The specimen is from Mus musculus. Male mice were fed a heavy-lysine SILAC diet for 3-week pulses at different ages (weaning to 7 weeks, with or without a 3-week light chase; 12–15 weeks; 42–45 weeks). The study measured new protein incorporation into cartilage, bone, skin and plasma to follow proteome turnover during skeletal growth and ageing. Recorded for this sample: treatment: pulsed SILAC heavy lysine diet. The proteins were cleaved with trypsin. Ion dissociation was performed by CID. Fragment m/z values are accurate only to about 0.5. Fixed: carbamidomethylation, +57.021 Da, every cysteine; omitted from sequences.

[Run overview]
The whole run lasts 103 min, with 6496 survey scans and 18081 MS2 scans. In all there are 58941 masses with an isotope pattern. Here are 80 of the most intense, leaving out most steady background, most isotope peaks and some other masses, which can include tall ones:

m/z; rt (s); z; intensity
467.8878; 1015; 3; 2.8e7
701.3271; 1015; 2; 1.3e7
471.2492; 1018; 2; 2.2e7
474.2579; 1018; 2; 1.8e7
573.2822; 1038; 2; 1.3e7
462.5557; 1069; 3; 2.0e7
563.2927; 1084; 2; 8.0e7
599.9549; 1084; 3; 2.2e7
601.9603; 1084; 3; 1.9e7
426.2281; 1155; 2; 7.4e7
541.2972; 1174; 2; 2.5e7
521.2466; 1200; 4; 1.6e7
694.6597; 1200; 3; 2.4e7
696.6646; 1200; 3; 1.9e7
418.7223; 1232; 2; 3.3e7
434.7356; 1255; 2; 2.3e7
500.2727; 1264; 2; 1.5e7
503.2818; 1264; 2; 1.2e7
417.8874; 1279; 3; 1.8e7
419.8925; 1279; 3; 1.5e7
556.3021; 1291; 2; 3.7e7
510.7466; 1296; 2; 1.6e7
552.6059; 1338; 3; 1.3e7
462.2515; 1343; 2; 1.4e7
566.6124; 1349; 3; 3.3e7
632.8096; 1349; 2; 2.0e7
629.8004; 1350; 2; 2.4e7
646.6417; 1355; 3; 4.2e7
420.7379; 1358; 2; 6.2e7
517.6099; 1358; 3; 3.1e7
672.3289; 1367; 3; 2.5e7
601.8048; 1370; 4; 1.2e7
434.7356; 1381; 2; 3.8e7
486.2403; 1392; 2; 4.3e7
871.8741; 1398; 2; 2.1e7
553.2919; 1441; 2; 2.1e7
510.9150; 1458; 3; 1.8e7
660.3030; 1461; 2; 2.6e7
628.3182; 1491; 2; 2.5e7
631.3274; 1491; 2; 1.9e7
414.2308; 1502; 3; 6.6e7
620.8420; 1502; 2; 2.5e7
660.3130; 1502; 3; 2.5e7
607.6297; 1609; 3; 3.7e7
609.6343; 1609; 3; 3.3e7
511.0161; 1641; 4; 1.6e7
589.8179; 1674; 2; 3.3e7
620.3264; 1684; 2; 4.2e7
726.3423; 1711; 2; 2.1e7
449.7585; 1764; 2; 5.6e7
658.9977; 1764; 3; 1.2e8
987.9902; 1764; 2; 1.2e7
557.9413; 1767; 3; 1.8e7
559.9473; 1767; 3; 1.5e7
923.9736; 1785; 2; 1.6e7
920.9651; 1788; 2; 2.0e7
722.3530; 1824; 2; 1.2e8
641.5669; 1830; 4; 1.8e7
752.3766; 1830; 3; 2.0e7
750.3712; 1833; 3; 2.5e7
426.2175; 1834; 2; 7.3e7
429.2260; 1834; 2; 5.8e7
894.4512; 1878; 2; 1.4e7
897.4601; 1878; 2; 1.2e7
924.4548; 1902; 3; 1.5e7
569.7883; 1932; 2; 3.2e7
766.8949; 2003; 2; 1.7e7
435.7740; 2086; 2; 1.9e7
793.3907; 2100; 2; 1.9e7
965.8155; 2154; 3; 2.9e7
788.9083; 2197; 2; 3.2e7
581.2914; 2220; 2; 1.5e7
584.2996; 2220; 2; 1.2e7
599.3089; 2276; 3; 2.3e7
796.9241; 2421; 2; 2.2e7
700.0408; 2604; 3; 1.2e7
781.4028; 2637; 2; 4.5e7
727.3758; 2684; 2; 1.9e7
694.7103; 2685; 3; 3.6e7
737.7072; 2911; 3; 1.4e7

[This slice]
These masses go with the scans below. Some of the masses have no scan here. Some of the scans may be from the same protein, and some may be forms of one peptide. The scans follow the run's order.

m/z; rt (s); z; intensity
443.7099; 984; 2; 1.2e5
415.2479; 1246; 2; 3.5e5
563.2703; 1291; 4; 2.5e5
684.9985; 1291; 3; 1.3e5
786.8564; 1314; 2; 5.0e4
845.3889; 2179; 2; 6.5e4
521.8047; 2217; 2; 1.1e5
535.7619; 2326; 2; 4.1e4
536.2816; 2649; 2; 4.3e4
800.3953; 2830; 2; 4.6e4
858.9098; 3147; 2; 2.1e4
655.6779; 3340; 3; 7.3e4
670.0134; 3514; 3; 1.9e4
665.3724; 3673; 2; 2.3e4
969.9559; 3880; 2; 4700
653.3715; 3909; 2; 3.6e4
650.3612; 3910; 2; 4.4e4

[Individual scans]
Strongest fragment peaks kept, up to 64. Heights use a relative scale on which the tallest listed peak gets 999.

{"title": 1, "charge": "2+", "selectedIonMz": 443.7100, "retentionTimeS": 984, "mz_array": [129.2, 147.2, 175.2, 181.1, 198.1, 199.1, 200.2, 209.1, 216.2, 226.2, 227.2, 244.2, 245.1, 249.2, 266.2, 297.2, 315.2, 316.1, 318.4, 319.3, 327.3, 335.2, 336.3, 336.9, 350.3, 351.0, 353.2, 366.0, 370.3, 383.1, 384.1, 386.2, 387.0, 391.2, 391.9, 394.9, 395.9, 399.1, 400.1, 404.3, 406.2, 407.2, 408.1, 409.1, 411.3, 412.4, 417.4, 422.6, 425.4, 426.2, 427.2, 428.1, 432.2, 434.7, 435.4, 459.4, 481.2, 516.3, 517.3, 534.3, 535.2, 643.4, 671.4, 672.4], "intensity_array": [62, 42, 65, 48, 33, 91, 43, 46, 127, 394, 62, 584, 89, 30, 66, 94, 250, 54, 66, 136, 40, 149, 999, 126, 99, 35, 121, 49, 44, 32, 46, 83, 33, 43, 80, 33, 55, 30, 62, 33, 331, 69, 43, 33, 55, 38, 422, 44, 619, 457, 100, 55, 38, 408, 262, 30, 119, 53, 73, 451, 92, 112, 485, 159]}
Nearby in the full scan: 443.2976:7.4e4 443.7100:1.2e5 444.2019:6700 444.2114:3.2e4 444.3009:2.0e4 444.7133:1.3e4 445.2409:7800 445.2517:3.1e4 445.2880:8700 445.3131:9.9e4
Peak labels: 175.2 y1+ | 198.1 b2-H2O+ | 199.1 b2-NH3+ | 216.2 b2+ | 244.2 y2-H2O+ | 319.3 y3+ | 335.2 b3-H2O+ | 336.3 y6++ | 353.2 b3+ | 406.2 y4+ | 407.2 y4+ isotope | 434.7 parent-H2O++ | 481.2 b4+ | 516.3 y5-H2O+ | 517.3 y5-NH3+ | 534.3 y5+ | 535.2 y5+ isotope | 671.4 y6+ | 672.4 y6+ isotope
Best match: SQHQSGSR (prob. 99%)

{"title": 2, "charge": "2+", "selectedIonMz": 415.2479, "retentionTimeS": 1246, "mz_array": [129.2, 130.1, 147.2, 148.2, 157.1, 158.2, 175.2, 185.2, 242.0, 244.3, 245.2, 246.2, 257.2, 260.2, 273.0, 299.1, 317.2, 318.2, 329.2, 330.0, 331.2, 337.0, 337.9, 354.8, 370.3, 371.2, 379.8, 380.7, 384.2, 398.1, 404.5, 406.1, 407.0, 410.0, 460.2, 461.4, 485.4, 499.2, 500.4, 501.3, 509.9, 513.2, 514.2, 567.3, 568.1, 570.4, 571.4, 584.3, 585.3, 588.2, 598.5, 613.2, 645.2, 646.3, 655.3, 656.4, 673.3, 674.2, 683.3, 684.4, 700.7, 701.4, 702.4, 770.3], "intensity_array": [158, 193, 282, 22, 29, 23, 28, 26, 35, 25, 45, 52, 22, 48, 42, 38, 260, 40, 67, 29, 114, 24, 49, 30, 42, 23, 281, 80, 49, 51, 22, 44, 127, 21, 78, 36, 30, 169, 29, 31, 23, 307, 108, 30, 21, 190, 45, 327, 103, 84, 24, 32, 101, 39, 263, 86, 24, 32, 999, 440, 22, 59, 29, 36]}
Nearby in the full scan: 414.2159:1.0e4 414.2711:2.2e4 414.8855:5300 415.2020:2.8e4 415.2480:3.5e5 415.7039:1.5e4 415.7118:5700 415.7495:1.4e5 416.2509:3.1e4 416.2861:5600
Peak labels: 129.2 a1+ or y1-H2O+ | 130.1 y1-NH3+ | 147.2 y1+ | 246.2 y2+ | 317.2 y3+ | 384.2 b3+ | 407.0 parent-NH3++ | 513.2 b4+ | 514.2 b4+ isotope | 567.3 b5-NH3+ | 584.3 b5+ | 585.3 b5+ isotope | 655.3 y6-H2O+ or a6+ | 673.3 y6+ | 683.3 b6+ | 684.4 b6+ isotope
Best match: RNIEAVK (prob. 65%) / RNVEAIK (prob. 5%)

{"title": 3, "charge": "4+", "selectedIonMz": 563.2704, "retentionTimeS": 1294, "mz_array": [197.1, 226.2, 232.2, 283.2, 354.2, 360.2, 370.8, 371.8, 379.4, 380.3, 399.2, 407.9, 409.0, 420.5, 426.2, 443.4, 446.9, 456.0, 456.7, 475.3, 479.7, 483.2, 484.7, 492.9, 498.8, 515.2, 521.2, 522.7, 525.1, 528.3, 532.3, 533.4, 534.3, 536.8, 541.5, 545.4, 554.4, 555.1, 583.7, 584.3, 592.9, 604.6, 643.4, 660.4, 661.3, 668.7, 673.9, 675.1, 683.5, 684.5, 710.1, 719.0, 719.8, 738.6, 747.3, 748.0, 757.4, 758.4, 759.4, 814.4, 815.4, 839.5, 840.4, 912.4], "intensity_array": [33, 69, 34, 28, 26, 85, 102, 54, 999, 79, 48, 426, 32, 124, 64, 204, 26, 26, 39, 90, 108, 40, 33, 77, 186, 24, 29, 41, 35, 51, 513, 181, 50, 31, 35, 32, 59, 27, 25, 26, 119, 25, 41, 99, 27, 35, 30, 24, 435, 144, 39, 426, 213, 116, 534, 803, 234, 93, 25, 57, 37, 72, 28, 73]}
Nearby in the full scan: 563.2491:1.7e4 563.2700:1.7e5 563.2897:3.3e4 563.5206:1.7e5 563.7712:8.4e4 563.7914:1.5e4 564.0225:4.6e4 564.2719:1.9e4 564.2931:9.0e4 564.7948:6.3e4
Peak labels: none made
Best match: unidentified

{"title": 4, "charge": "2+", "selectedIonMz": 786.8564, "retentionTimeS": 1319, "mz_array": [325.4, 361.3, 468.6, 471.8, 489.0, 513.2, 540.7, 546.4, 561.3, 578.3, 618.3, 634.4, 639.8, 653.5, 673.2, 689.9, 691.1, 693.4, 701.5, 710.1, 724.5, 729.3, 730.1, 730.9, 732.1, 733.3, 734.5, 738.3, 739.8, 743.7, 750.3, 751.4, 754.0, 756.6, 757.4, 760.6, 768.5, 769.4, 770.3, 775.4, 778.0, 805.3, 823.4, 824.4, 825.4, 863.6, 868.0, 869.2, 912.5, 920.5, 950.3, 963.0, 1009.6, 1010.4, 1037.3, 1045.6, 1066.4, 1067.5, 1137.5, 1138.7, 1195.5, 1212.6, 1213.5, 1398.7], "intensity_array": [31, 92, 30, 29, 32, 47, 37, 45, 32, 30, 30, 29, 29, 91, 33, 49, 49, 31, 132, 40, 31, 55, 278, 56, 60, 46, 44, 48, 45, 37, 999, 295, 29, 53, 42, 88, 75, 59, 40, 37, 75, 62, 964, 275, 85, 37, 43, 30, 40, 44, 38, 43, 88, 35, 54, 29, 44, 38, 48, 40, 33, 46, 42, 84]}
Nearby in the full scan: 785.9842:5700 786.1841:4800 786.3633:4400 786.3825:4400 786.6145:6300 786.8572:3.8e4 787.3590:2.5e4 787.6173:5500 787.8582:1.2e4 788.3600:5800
Peak labels: 361.3 y3+ | 561.3 b6-NH3+ | 578.3 b6+ | 618.3 b7-NH3+ | 653.5 y5+ or y12++ | 693.4 y6-NH3+ | 750.3 b8+ | 751.4 b8+ isotope | 778.0 parent-H2O++ | 823.4 y7+ | 824.4 y7+ isotope | 920.5 b10+ | 1066.4 b11-NH3+ | 1067.5 b11-NH3+ isotope | 1212.6 b12+ | 1213.5 b12+ isotope | 1398.7 b14+
Best match: GPP[Oxidation]GPRGDP[Oxidation]GYEGER (prob. 40%) / GP[Oxidation]PGPRGDP[Oxidation]GYEGER (prob. 35%)

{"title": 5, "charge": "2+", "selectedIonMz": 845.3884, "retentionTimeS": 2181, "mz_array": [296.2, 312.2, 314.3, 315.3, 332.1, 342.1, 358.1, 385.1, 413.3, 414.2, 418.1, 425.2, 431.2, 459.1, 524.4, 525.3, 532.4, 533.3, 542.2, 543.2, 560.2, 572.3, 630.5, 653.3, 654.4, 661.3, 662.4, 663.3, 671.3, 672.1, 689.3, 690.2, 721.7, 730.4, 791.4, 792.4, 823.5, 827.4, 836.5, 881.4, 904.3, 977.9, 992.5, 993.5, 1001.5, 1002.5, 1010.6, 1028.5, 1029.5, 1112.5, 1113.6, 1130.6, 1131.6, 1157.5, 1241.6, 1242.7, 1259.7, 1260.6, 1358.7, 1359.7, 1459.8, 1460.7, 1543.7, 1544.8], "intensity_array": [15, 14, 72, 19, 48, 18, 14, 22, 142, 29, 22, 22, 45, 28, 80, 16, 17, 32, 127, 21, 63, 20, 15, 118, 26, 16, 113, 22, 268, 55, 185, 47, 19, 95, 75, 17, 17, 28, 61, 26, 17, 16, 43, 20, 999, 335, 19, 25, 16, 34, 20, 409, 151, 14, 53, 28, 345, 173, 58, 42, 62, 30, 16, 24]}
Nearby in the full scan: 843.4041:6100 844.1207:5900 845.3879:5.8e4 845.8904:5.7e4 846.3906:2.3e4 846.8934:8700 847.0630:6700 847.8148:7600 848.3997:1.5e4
Peak labels: 314.3 b3-H2O+ | 332.1 b3+ | 413.3 b4-H2O+ | 414.2 b4-H2O+ isotope | 418.1 y4+ | 431.2 b4+ | 533.3 y5+ | 542.2 b5-H2O+ | 543.2 b5-H2O+ isotope | 560.2 b5+ | 662.4 y6+ | 663.3 y6+ isotope | 671.3 b6-H2O+ | 672.1 b6-H2O+ isotope | 689.3 b6+ | 690.2 b6+ isotope | 730.4 y13++ | 791.4 y7+ | 792.4 y7+ isotope | 836.5 parent-H2O++ | 881.4 b8-H2O+ | 1001.5 y9+ | 1002.5 y9+ isotope | 1010.6 b9-H2O+ | 1028.5 b9+ | 1029.5 b9+ isotope | 1112.5 y10-H2O+ | 1130.6 y10+ | 1131.6 y10+ isotope | 1157.5 b10+ | 1241.6 y11-H2O+ | 1242.7 y11-H2O+ isotope | 1259.7 y11+ | 1260.6 y11+ isotope | 1358.7 y12+ | 1359.7 y12+ isotope | 1459.8 y13+ | 1460.7 y13+ isotope | 1543.7 b14+
Best match: TETVEEPLEEDEAAK (prob. 99%)

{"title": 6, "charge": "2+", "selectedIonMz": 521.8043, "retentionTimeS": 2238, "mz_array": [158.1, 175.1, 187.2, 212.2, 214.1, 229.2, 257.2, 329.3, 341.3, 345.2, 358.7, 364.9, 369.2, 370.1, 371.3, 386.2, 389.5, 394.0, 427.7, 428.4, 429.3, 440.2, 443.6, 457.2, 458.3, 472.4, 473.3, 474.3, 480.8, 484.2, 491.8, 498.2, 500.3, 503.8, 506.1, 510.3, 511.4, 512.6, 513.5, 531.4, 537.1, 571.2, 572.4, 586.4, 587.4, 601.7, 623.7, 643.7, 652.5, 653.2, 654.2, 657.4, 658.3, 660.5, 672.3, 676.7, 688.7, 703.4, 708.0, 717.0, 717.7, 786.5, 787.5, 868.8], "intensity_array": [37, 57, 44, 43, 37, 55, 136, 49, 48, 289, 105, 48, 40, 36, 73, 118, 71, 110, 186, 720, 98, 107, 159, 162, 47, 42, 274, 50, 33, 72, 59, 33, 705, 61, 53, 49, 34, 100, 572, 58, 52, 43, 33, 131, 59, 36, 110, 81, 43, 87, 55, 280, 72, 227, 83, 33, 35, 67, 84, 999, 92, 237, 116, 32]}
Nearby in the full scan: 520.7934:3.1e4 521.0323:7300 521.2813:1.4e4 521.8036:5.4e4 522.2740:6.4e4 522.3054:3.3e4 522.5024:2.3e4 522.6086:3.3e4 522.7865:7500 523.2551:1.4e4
Peak labels: 175.1 y1+ | 229.2 a2+ | 257.2 b2+ | 329.3 y6++ | 345.2 y3+ | 369.2 b3-NH3+ | 386.2 b3+ | 394.0 y7++ | 440.2 b4-NH3+ | 443.6 y8++ | 457.2 b4+ | 458.3 b4+ isotope | 473.3 y4+ | 474.3 y4+ isotope | 512.6 parent-H2O++ | 586.4 y5+ | 587.4 y5+ isotope | 657.4 y6+ | 658.3 y6+ isotope | 786.5 y7+ | 787.5 y7+ isotope
Best match: [Carbamyl]-NVEAIKGLR (prob. 75%)

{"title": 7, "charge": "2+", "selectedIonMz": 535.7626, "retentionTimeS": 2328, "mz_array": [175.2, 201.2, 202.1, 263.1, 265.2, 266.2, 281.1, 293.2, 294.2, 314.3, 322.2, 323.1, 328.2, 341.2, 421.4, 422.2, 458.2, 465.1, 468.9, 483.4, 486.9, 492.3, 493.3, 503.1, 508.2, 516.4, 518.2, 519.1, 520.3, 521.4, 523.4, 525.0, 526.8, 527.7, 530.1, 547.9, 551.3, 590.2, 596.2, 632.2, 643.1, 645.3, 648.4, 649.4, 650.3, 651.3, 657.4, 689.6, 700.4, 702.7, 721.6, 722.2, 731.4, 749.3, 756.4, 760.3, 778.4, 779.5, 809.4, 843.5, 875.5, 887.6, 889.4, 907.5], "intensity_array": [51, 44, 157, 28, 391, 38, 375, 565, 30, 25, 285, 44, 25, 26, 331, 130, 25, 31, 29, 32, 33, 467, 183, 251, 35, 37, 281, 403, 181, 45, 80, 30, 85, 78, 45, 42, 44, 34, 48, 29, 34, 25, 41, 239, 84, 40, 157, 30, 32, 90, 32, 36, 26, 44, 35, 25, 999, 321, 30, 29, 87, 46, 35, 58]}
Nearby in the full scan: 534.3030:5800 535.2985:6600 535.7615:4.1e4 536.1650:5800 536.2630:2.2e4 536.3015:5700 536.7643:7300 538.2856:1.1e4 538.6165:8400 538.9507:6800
Peak labels: 175.2 y1+ | 265.2 a2+ | 293.2 b2+ | 322.2 y2+ | 421.4 y3+ | 422.2 b3+ | 520.3 y4+ | 521.4 y4+ isotope | 526.8 parent-H2O++ | 551.3 b4+ | 649.4 y5+ | 731.4 b6-H2O+ | 749.3 b6+ | 778.4 y6+ | 779.5 y6+ isotope | 889.4 y7-H2O+ | 907.5 y7+
Best match: YEEEVVFR (prob. 99%)

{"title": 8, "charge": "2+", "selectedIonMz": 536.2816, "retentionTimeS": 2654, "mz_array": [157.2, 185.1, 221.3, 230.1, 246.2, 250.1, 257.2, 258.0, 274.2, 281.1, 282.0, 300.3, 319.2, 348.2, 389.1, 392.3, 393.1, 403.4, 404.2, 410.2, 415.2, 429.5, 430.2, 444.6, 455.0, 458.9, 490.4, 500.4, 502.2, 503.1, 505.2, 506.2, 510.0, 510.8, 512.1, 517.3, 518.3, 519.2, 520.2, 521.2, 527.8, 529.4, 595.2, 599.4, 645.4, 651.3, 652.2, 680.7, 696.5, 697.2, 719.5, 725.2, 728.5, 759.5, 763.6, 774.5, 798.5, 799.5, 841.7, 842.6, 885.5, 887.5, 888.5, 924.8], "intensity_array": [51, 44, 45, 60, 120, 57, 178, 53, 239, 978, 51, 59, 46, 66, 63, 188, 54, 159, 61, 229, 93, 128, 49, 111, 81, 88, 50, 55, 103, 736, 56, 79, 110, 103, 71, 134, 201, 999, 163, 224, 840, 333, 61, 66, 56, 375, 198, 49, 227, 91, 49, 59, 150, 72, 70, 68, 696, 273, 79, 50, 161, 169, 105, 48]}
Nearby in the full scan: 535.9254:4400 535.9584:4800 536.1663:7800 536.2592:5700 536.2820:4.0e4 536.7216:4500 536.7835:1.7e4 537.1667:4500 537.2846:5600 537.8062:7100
Peak labels: 246.2 a2+ | 274.2 b2+ | 281.1 y2+ | 392.3 y3-H2O+ | 393.1 y3-H2O+ isotope | 410.2 y3+ | 645.4 b5-NH3+ | 651.3 y5+ | 652.2 y5+ isotope | 774.5 b6-NH3+ | 798.5 y6+ | 799.5 y6+ isotope | 885.5 y7+
Best match: WSFLQEQK[Label:13C(6)] (prob. 99%)

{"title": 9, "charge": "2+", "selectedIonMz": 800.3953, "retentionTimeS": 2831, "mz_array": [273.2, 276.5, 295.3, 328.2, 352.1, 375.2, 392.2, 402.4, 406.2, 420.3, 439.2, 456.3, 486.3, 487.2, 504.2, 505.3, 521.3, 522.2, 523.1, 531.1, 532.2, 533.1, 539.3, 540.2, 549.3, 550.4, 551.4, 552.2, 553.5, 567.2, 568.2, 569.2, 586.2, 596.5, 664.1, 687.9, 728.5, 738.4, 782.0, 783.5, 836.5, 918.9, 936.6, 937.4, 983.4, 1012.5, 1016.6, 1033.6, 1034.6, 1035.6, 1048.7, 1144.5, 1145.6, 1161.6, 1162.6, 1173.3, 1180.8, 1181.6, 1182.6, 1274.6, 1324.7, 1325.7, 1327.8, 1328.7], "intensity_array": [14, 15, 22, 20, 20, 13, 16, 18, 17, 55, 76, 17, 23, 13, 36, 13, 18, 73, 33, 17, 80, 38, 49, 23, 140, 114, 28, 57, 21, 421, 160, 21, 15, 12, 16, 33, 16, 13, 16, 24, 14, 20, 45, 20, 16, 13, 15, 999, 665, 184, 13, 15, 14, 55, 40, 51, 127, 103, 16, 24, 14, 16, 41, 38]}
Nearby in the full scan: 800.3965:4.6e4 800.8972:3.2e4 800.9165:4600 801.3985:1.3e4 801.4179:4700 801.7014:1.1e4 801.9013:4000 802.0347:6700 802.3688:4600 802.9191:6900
Peak labels: 420.3 b4+ | 439.2 y3+ | 539.3 a5+ | 549.3 b5-H2O+ | 552.2 y4+ | 567.2 b5+ | 568.2 b5+ isotope | 936.6 y8+ | 937.4 y8+ isotope | 1033.6 y9+ | 1034.6 y9+ isotope | 1161.6 b11+ | 1180.8 y10+ | 1181.6 y10+ isotope | 1327.8 y11+ | 1328.7 y11+ isotope
Best match: GSQFFPGNNVIYEK (prob. 99%)

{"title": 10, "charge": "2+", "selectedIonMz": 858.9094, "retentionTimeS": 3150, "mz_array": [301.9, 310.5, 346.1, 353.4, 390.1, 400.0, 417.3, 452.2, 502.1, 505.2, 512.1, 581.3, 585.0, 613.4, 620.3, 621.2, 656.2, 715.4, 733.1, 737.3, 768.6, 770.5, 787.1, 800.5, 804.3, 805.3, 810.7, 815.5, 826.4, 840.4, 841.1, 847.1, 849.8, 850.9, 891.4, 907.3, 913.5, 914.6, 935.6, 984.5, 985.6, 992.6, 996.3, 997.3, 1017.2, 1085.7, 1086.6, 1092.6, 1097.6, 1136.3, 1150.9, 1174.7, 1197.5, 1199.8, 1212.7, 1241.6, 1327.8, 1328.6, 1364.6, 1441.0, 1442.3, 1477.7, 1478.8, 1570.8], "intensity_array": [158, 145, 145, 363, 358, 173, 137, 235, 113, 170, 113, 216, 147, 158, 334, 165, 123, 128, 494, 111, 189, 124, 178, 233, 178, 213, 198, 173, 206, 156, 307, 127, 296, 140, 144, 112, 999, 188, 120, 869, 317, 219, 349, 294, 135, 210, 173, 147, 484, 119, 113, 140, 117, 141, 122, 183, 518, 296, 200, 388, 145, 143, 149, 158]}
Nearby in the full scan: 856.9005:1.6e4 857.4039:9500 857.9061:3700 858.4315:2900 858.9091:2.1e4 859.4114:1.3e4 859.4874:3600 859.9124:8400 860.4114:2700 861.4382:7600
Peak labels: 353.4 y3+ | 390.1 b3+ | 452.2 y4+ | 505.2 b4+ | 581.3 y5+ | 620.3 b5+ | 621.2 b5+ isotope | 715.4 b6-H2O+ | 733.1 b6+ | 804.3 b7+ | 826.4 y7+ | 849.8 parent-H2O++ | 891.4 b8+ | 913.5 y8+ | 914.6 y8+ isotope | 984.5 y9+ | 985.6 y9+ isotope | 1097.6 y10+ | 1136.3 b10+ | 1212.7 y11+ | 1327.8 y12+ | 1328.6 y12+ isotope | 1364.6 b12+ | 1441.0 y13+ | 1477.7 b13+ | 1478.8 b13+ isotope
Best match: M[Oxidation]EIDDLASNMEVISK[Label:13C(6)] (prob. 99%)

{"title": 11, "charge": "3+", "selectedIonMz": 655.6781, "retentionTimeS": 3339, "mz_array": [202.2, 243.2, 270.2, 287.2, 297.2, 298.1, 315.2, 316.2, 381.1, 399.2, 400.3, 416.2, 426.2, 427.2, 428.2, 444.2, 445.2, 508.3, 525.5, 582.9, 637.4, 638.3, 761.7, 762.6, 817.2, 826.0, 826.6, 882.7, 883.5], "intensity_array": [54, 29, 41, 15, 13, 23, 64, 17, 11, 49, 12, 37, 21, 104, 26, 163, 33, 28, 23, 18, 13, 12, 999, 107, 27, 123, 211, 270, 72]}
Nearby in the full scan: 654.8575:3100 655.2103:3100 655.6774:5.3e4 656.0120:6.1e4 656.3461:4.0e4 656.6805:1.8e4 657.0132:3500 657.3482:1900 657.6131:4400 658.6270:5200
Peak labels: 202.2 b2+ | 298.1 b3-NH3+ | 315.2 b3+ | 416.2 a4+ | 427.2 b4-NH3+ or y3-NH3+ | 444.2 b4+ or y3+ | 508.3 y12+++ | 525.5 y8++ | 761.7 y12++ or b13++ | 817.2 y13-H2O++ | 826.0 y13++ | 882.7 y14++
Best match: SNLEPLFDNYITNLRR (prob. 90%)

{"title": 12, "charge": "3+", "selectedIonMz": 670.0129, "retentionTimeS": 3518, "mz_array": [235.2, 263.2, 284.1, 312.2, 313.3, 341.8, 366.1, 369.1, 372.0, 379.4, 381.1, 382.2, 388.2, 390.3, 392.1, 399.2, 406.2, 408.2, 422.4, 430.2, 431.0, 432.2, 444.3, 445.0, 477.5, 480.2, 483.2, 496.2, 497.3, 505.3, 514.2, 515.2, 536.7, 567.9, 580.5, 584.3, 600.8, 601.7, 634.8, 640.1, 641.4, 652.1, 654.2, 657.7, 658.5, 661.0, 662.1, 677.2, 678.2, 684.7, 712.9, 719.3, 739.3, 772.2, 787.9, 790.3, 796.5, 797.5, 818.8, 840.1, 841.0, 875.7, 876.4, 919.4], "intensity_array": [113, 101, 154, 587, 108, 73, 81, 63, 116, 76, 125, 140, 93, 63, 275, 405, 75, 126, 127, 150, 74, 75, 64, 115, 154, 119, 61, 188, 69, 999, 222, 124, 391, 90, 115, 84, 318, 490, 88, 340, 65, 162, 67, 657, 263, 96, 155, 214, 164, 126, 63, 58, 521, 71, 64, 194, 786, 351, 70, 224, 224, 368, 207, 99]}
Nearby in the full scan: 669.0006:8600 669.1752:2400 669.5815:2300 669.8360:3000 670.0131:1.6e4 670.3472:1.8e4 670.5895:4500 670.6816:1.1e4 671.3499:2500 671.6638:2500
Peak labels: 372.0 y6++ | 399.2 b4-H2O+ | 422.4 y7++ | 480.2 y8++ | 483.2 y4-H2O+ | 514.2 b5-H2O+ | 536.7 y9++ | 584.3 y15+++ | 600.8 y10++ | 657.7 y11++ | 677.2 b6-H2O+ | 739.3 y12++ | 790.3 b7-H2O+ | 796.5 y13++ | 840.1 y14++ | 875.7 y15++
Best match: EEASDYLELDTIKNLVR (prob. 99%)

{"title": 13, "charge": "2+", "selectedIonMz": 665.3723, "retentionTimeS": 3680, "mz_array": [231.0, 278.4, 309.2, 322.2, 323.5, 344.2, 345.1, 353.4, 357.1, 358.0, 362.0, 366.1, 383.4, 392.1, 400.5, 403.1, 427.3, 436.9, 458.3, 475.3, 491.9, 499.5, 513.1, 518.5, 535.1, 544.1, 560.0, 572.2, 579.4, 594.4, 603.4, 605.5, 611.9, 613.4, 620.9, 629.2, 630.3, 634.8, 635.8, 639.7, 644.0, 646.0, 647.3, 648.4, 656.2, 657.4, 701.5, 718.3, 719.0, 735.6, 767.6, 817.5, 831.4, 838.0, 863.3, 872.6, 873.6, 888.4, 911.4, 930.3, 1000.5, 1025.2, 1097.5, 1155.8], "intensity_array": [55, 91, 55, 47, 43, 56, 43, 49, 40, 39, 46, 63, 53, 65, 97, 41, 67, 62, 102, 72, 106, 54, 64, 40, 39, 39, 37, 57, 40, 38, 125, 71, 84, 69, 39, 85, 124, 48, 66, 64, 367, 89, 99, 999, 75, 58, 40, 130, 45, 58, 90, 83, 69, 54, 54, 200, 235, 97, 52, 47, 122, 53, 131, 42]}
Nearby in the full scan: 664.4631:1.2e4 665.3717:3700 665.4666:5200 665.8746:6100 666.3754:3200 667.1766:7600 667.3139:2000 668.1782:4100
Peak labels: 344.2 y3-H2O+ | 362.0 y3+ | 400.5 y7-H2O++ or b3+ | 458.3 y4-NH3+ | 475.3 y4+ | 594.4 b5-H2O+ | 603.4 y5+ | 718.3 y6+ | 817.5 y7+
Best match: [Carbamyl]-LQDLVDKLQSK (prob. 85%)

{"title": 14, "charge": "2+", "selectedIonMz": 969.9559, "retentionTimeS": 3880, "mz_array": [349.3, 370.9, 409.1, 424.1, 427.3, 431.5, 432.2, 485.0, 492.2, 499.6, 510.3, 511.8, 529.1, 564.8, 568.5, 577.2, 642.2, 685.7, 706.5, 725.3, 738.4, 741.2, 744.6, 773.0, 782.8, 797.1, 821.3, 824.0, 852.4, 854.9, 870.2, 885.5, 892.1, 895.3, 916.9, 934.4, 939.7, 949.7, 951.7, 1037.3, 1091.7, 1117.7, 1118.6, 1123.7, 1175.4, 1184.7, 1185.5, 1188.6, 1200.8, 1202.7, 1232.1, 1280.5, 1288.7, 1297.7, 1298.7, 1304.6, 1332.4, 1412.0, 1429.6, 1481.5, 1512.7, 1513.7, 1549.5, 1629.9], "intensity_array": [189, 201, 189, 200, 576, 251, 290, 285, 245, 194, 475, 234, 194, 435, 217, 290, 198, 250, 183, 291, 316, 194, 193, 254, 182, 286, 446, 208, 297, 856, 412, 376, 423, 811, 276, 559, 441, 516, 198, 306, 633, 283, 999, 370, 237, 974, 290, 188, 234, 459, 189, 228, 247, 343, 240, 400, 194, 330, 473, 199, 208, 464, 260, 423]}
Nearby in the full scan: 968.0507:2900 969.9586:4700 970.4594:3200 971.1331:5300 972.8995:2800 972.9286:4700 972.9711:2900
Peak labels: 427.3 b4+ | 492.2 y4-H2O+ | 510.3 y4+ | 706.5 y12++ | 738.4 y6+ | 852.4 b8-NH3+ | 854.9 y15++ | 885.5 y7+ | 1184.7 y10+ | 1297.7 y11+ | 1298.7 y11+ isotope | 1429.6 b13+ | 1512.7 y13+ | 1629.9 b15+
Best match: DDPVTNLNNAFEVAEKY (prob. 99%)

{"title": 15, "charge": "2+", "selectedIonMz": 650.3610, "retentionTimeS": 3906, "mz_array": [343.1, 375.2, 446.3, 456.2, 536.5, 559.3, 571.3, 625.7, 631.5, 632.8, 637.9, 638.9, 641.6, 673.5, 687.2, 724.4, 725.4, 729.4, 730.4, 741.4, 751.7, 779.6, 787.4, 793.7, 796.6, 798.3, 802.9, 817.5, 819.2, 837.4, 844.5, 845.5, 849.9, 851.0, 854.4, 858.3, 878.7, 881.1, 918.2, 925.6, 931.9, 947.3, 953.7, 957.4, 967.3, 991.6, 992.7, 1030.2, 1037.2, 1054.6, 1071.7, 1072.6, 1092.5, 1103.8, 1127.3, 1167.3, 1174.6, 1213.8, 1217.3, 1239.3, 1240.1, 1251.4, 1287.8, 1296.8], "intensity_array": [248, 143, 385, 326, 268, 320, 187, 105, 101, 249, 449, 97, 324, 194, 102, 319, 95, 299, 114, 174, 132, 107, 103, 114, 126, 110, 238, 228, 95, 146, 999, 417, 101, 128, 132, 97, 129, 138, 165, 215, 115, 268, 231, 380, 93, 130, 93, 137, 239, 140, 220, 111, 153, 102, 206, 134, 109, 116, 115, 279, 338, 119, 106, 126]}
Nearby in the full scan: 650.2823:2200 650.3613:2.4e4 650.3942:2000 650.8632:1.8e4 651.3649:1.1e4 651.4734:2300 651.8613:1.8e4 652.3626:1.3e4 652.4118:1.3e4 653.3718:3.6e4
Peak labels: 343.1 b3+ | 375.2 y3+ | 446.3 y4+ | 456.2 b4+ | 536.5 y10++ | 559.3 y5+ | 571.3 b5+ | 641.6 parent-H2O++ | 729.4 y7+ | 730.4 y7+ isotope | 741.4 b7+ | 837.4 b8-NH3+ | 844.5 y8+ | 845.5 y8+ isotope | 854.4 b8+ | 925.6 b9+ | 957.4 y9+ | 1054.6 b10+ or y10-NH3+ | 1071.7 y10+ | 1072.6 y10+ isotope
Best match: DLNLDGIIAEVK (prob. 99%)

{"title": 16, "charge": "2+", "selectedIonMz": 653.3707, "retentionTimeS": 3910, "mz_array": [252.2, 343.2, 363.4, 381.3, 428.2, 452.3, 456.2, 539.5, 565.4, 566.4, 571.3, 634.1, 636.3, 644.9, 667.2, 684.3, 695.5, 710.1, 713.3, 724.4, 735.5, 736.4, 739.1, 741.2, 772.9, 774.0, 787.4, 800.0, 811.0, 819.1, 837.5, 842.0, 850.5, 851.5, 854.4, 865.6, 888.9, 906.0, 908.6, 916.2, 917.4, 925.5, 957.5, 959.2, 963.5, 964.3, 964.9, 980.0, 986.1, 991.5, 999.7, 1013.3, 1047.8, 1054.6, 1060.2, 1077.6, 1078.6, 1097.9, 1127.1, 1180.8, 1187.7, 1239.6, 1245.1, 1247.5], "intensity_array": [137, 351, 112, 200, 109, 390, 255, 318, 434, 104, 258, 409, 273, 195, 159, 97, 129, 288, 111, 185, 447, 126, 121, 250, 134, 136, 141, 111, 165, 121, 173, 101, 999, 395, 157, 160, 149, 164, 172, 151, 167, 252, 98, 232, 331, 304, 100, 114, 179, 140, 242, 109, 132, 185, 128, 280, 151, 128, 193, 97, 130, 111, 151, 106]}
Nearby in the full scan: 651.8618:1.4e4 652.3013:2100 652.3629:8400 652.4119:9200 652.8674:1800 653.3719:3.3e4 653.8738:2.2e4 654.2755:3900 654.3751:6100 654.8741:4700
Compared with scan 15, the neutral mass is about 6.02 Da heavier. Recurring here: scan 15's b3+, b4+, b5+, b8+ and b9+. Moved by the same mass: that scan's y3+ to 381.3, y4+ to 452.3, y5+ to 565.4, y7+ to 735.5, y8+ to 850.5.
Peak labels: 252.2 y2+ | 343.2 b3+ | 381.3 y3+ | 428.2 a4+ | 452.3 y4+ | 456.2 b4+ | 539.5 y10++ | 565.4 y5+ | 566.4 y5+ isotope | 571.3 b5+ | 724.4 b7-NH3+ | 735.5 y7+ | 736.4 y7+ isotope | 837.5 b8-NH3+ | 850.5 y8+ | 851.5 y8+ isotope | 854.4 b8+ | 908.6 b9-NH3+ | 925.5 b9+ | 963.5 y9+ | 1054.6 b10+ | 1077.6 y10+ | 1078.6 y10+ isotope
Best match: DLNLDGIIAEVK[Label:13C(6)] (prob. 99%)

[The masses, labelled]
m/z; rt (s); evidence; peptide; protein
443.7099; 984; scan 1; SQHQSGSR; Hrnr
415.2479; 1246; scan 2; RNIEAVK (uncertain); -
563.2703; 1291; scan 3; unknown; -
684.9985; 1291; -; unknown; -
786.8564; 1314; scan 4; GPP[Oxidation]GPRGDP[Oxidation]GYEGER (only a guess); Col6a1, if the peptide is right
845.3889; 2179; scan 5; TETVEEPLEEDEAAK; Hsp90b1
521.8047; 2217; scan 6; [Carbamyl]-NVEAIKGLR (uncertain); Myh1, if the peptide is right
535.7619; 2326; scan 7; YEEEVVFR; Krt84 (or a close relative)
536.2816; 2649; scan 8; WSFLQEQK[Label:13C(6)]; Krt84 (or a close relative)
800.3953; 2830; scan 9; GSQFFPGNNVIYEK; Pof1b
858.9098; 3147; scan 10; M[Oxidation]EIDDLASNMEVISK[Label:13C(6)]; Myh1
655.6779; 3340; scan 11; SNLEPLFDNYITNLRR; Krt84 (or a close relative)
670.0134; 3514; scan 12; EEASDYLELDTIKNLVR; Hsp90b1
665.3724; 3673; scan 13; [Carbamyl]-LQDLVDKLQSK; Myh1
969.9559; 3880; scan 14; DDPVTNLNNAFEVAEKY; Actn4
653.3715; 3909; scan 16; DLNLDGIIAEVK[Label:13C(6)]; Krt84 (or a close relative)
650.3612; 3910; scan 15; DLNLDGIIAEVK; Krt84 (or a close relative)

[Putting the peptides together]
- Scans 5 and 12: 2 peptides of Endoplasmin (Hsp90b1, P08113). These scans cover residues 253-269 and 286-300 of its 802 residues.
- Scans 7, 8, 11, 15 and 16: 4 peptides of Keratin, type II cuticular Hb4 (Krt84, Q99M73). These scans cover residues 205-212, 216-231, 261-268 and 335-346 of its 603 residues.
- Scans 10 and 13: 2 peptides of Myosin-1 (Myh1, Q5SX40). These scans cover residues 1233-1247 and 1871-1881 of its 1942 residues. Scan 6 may belong here too.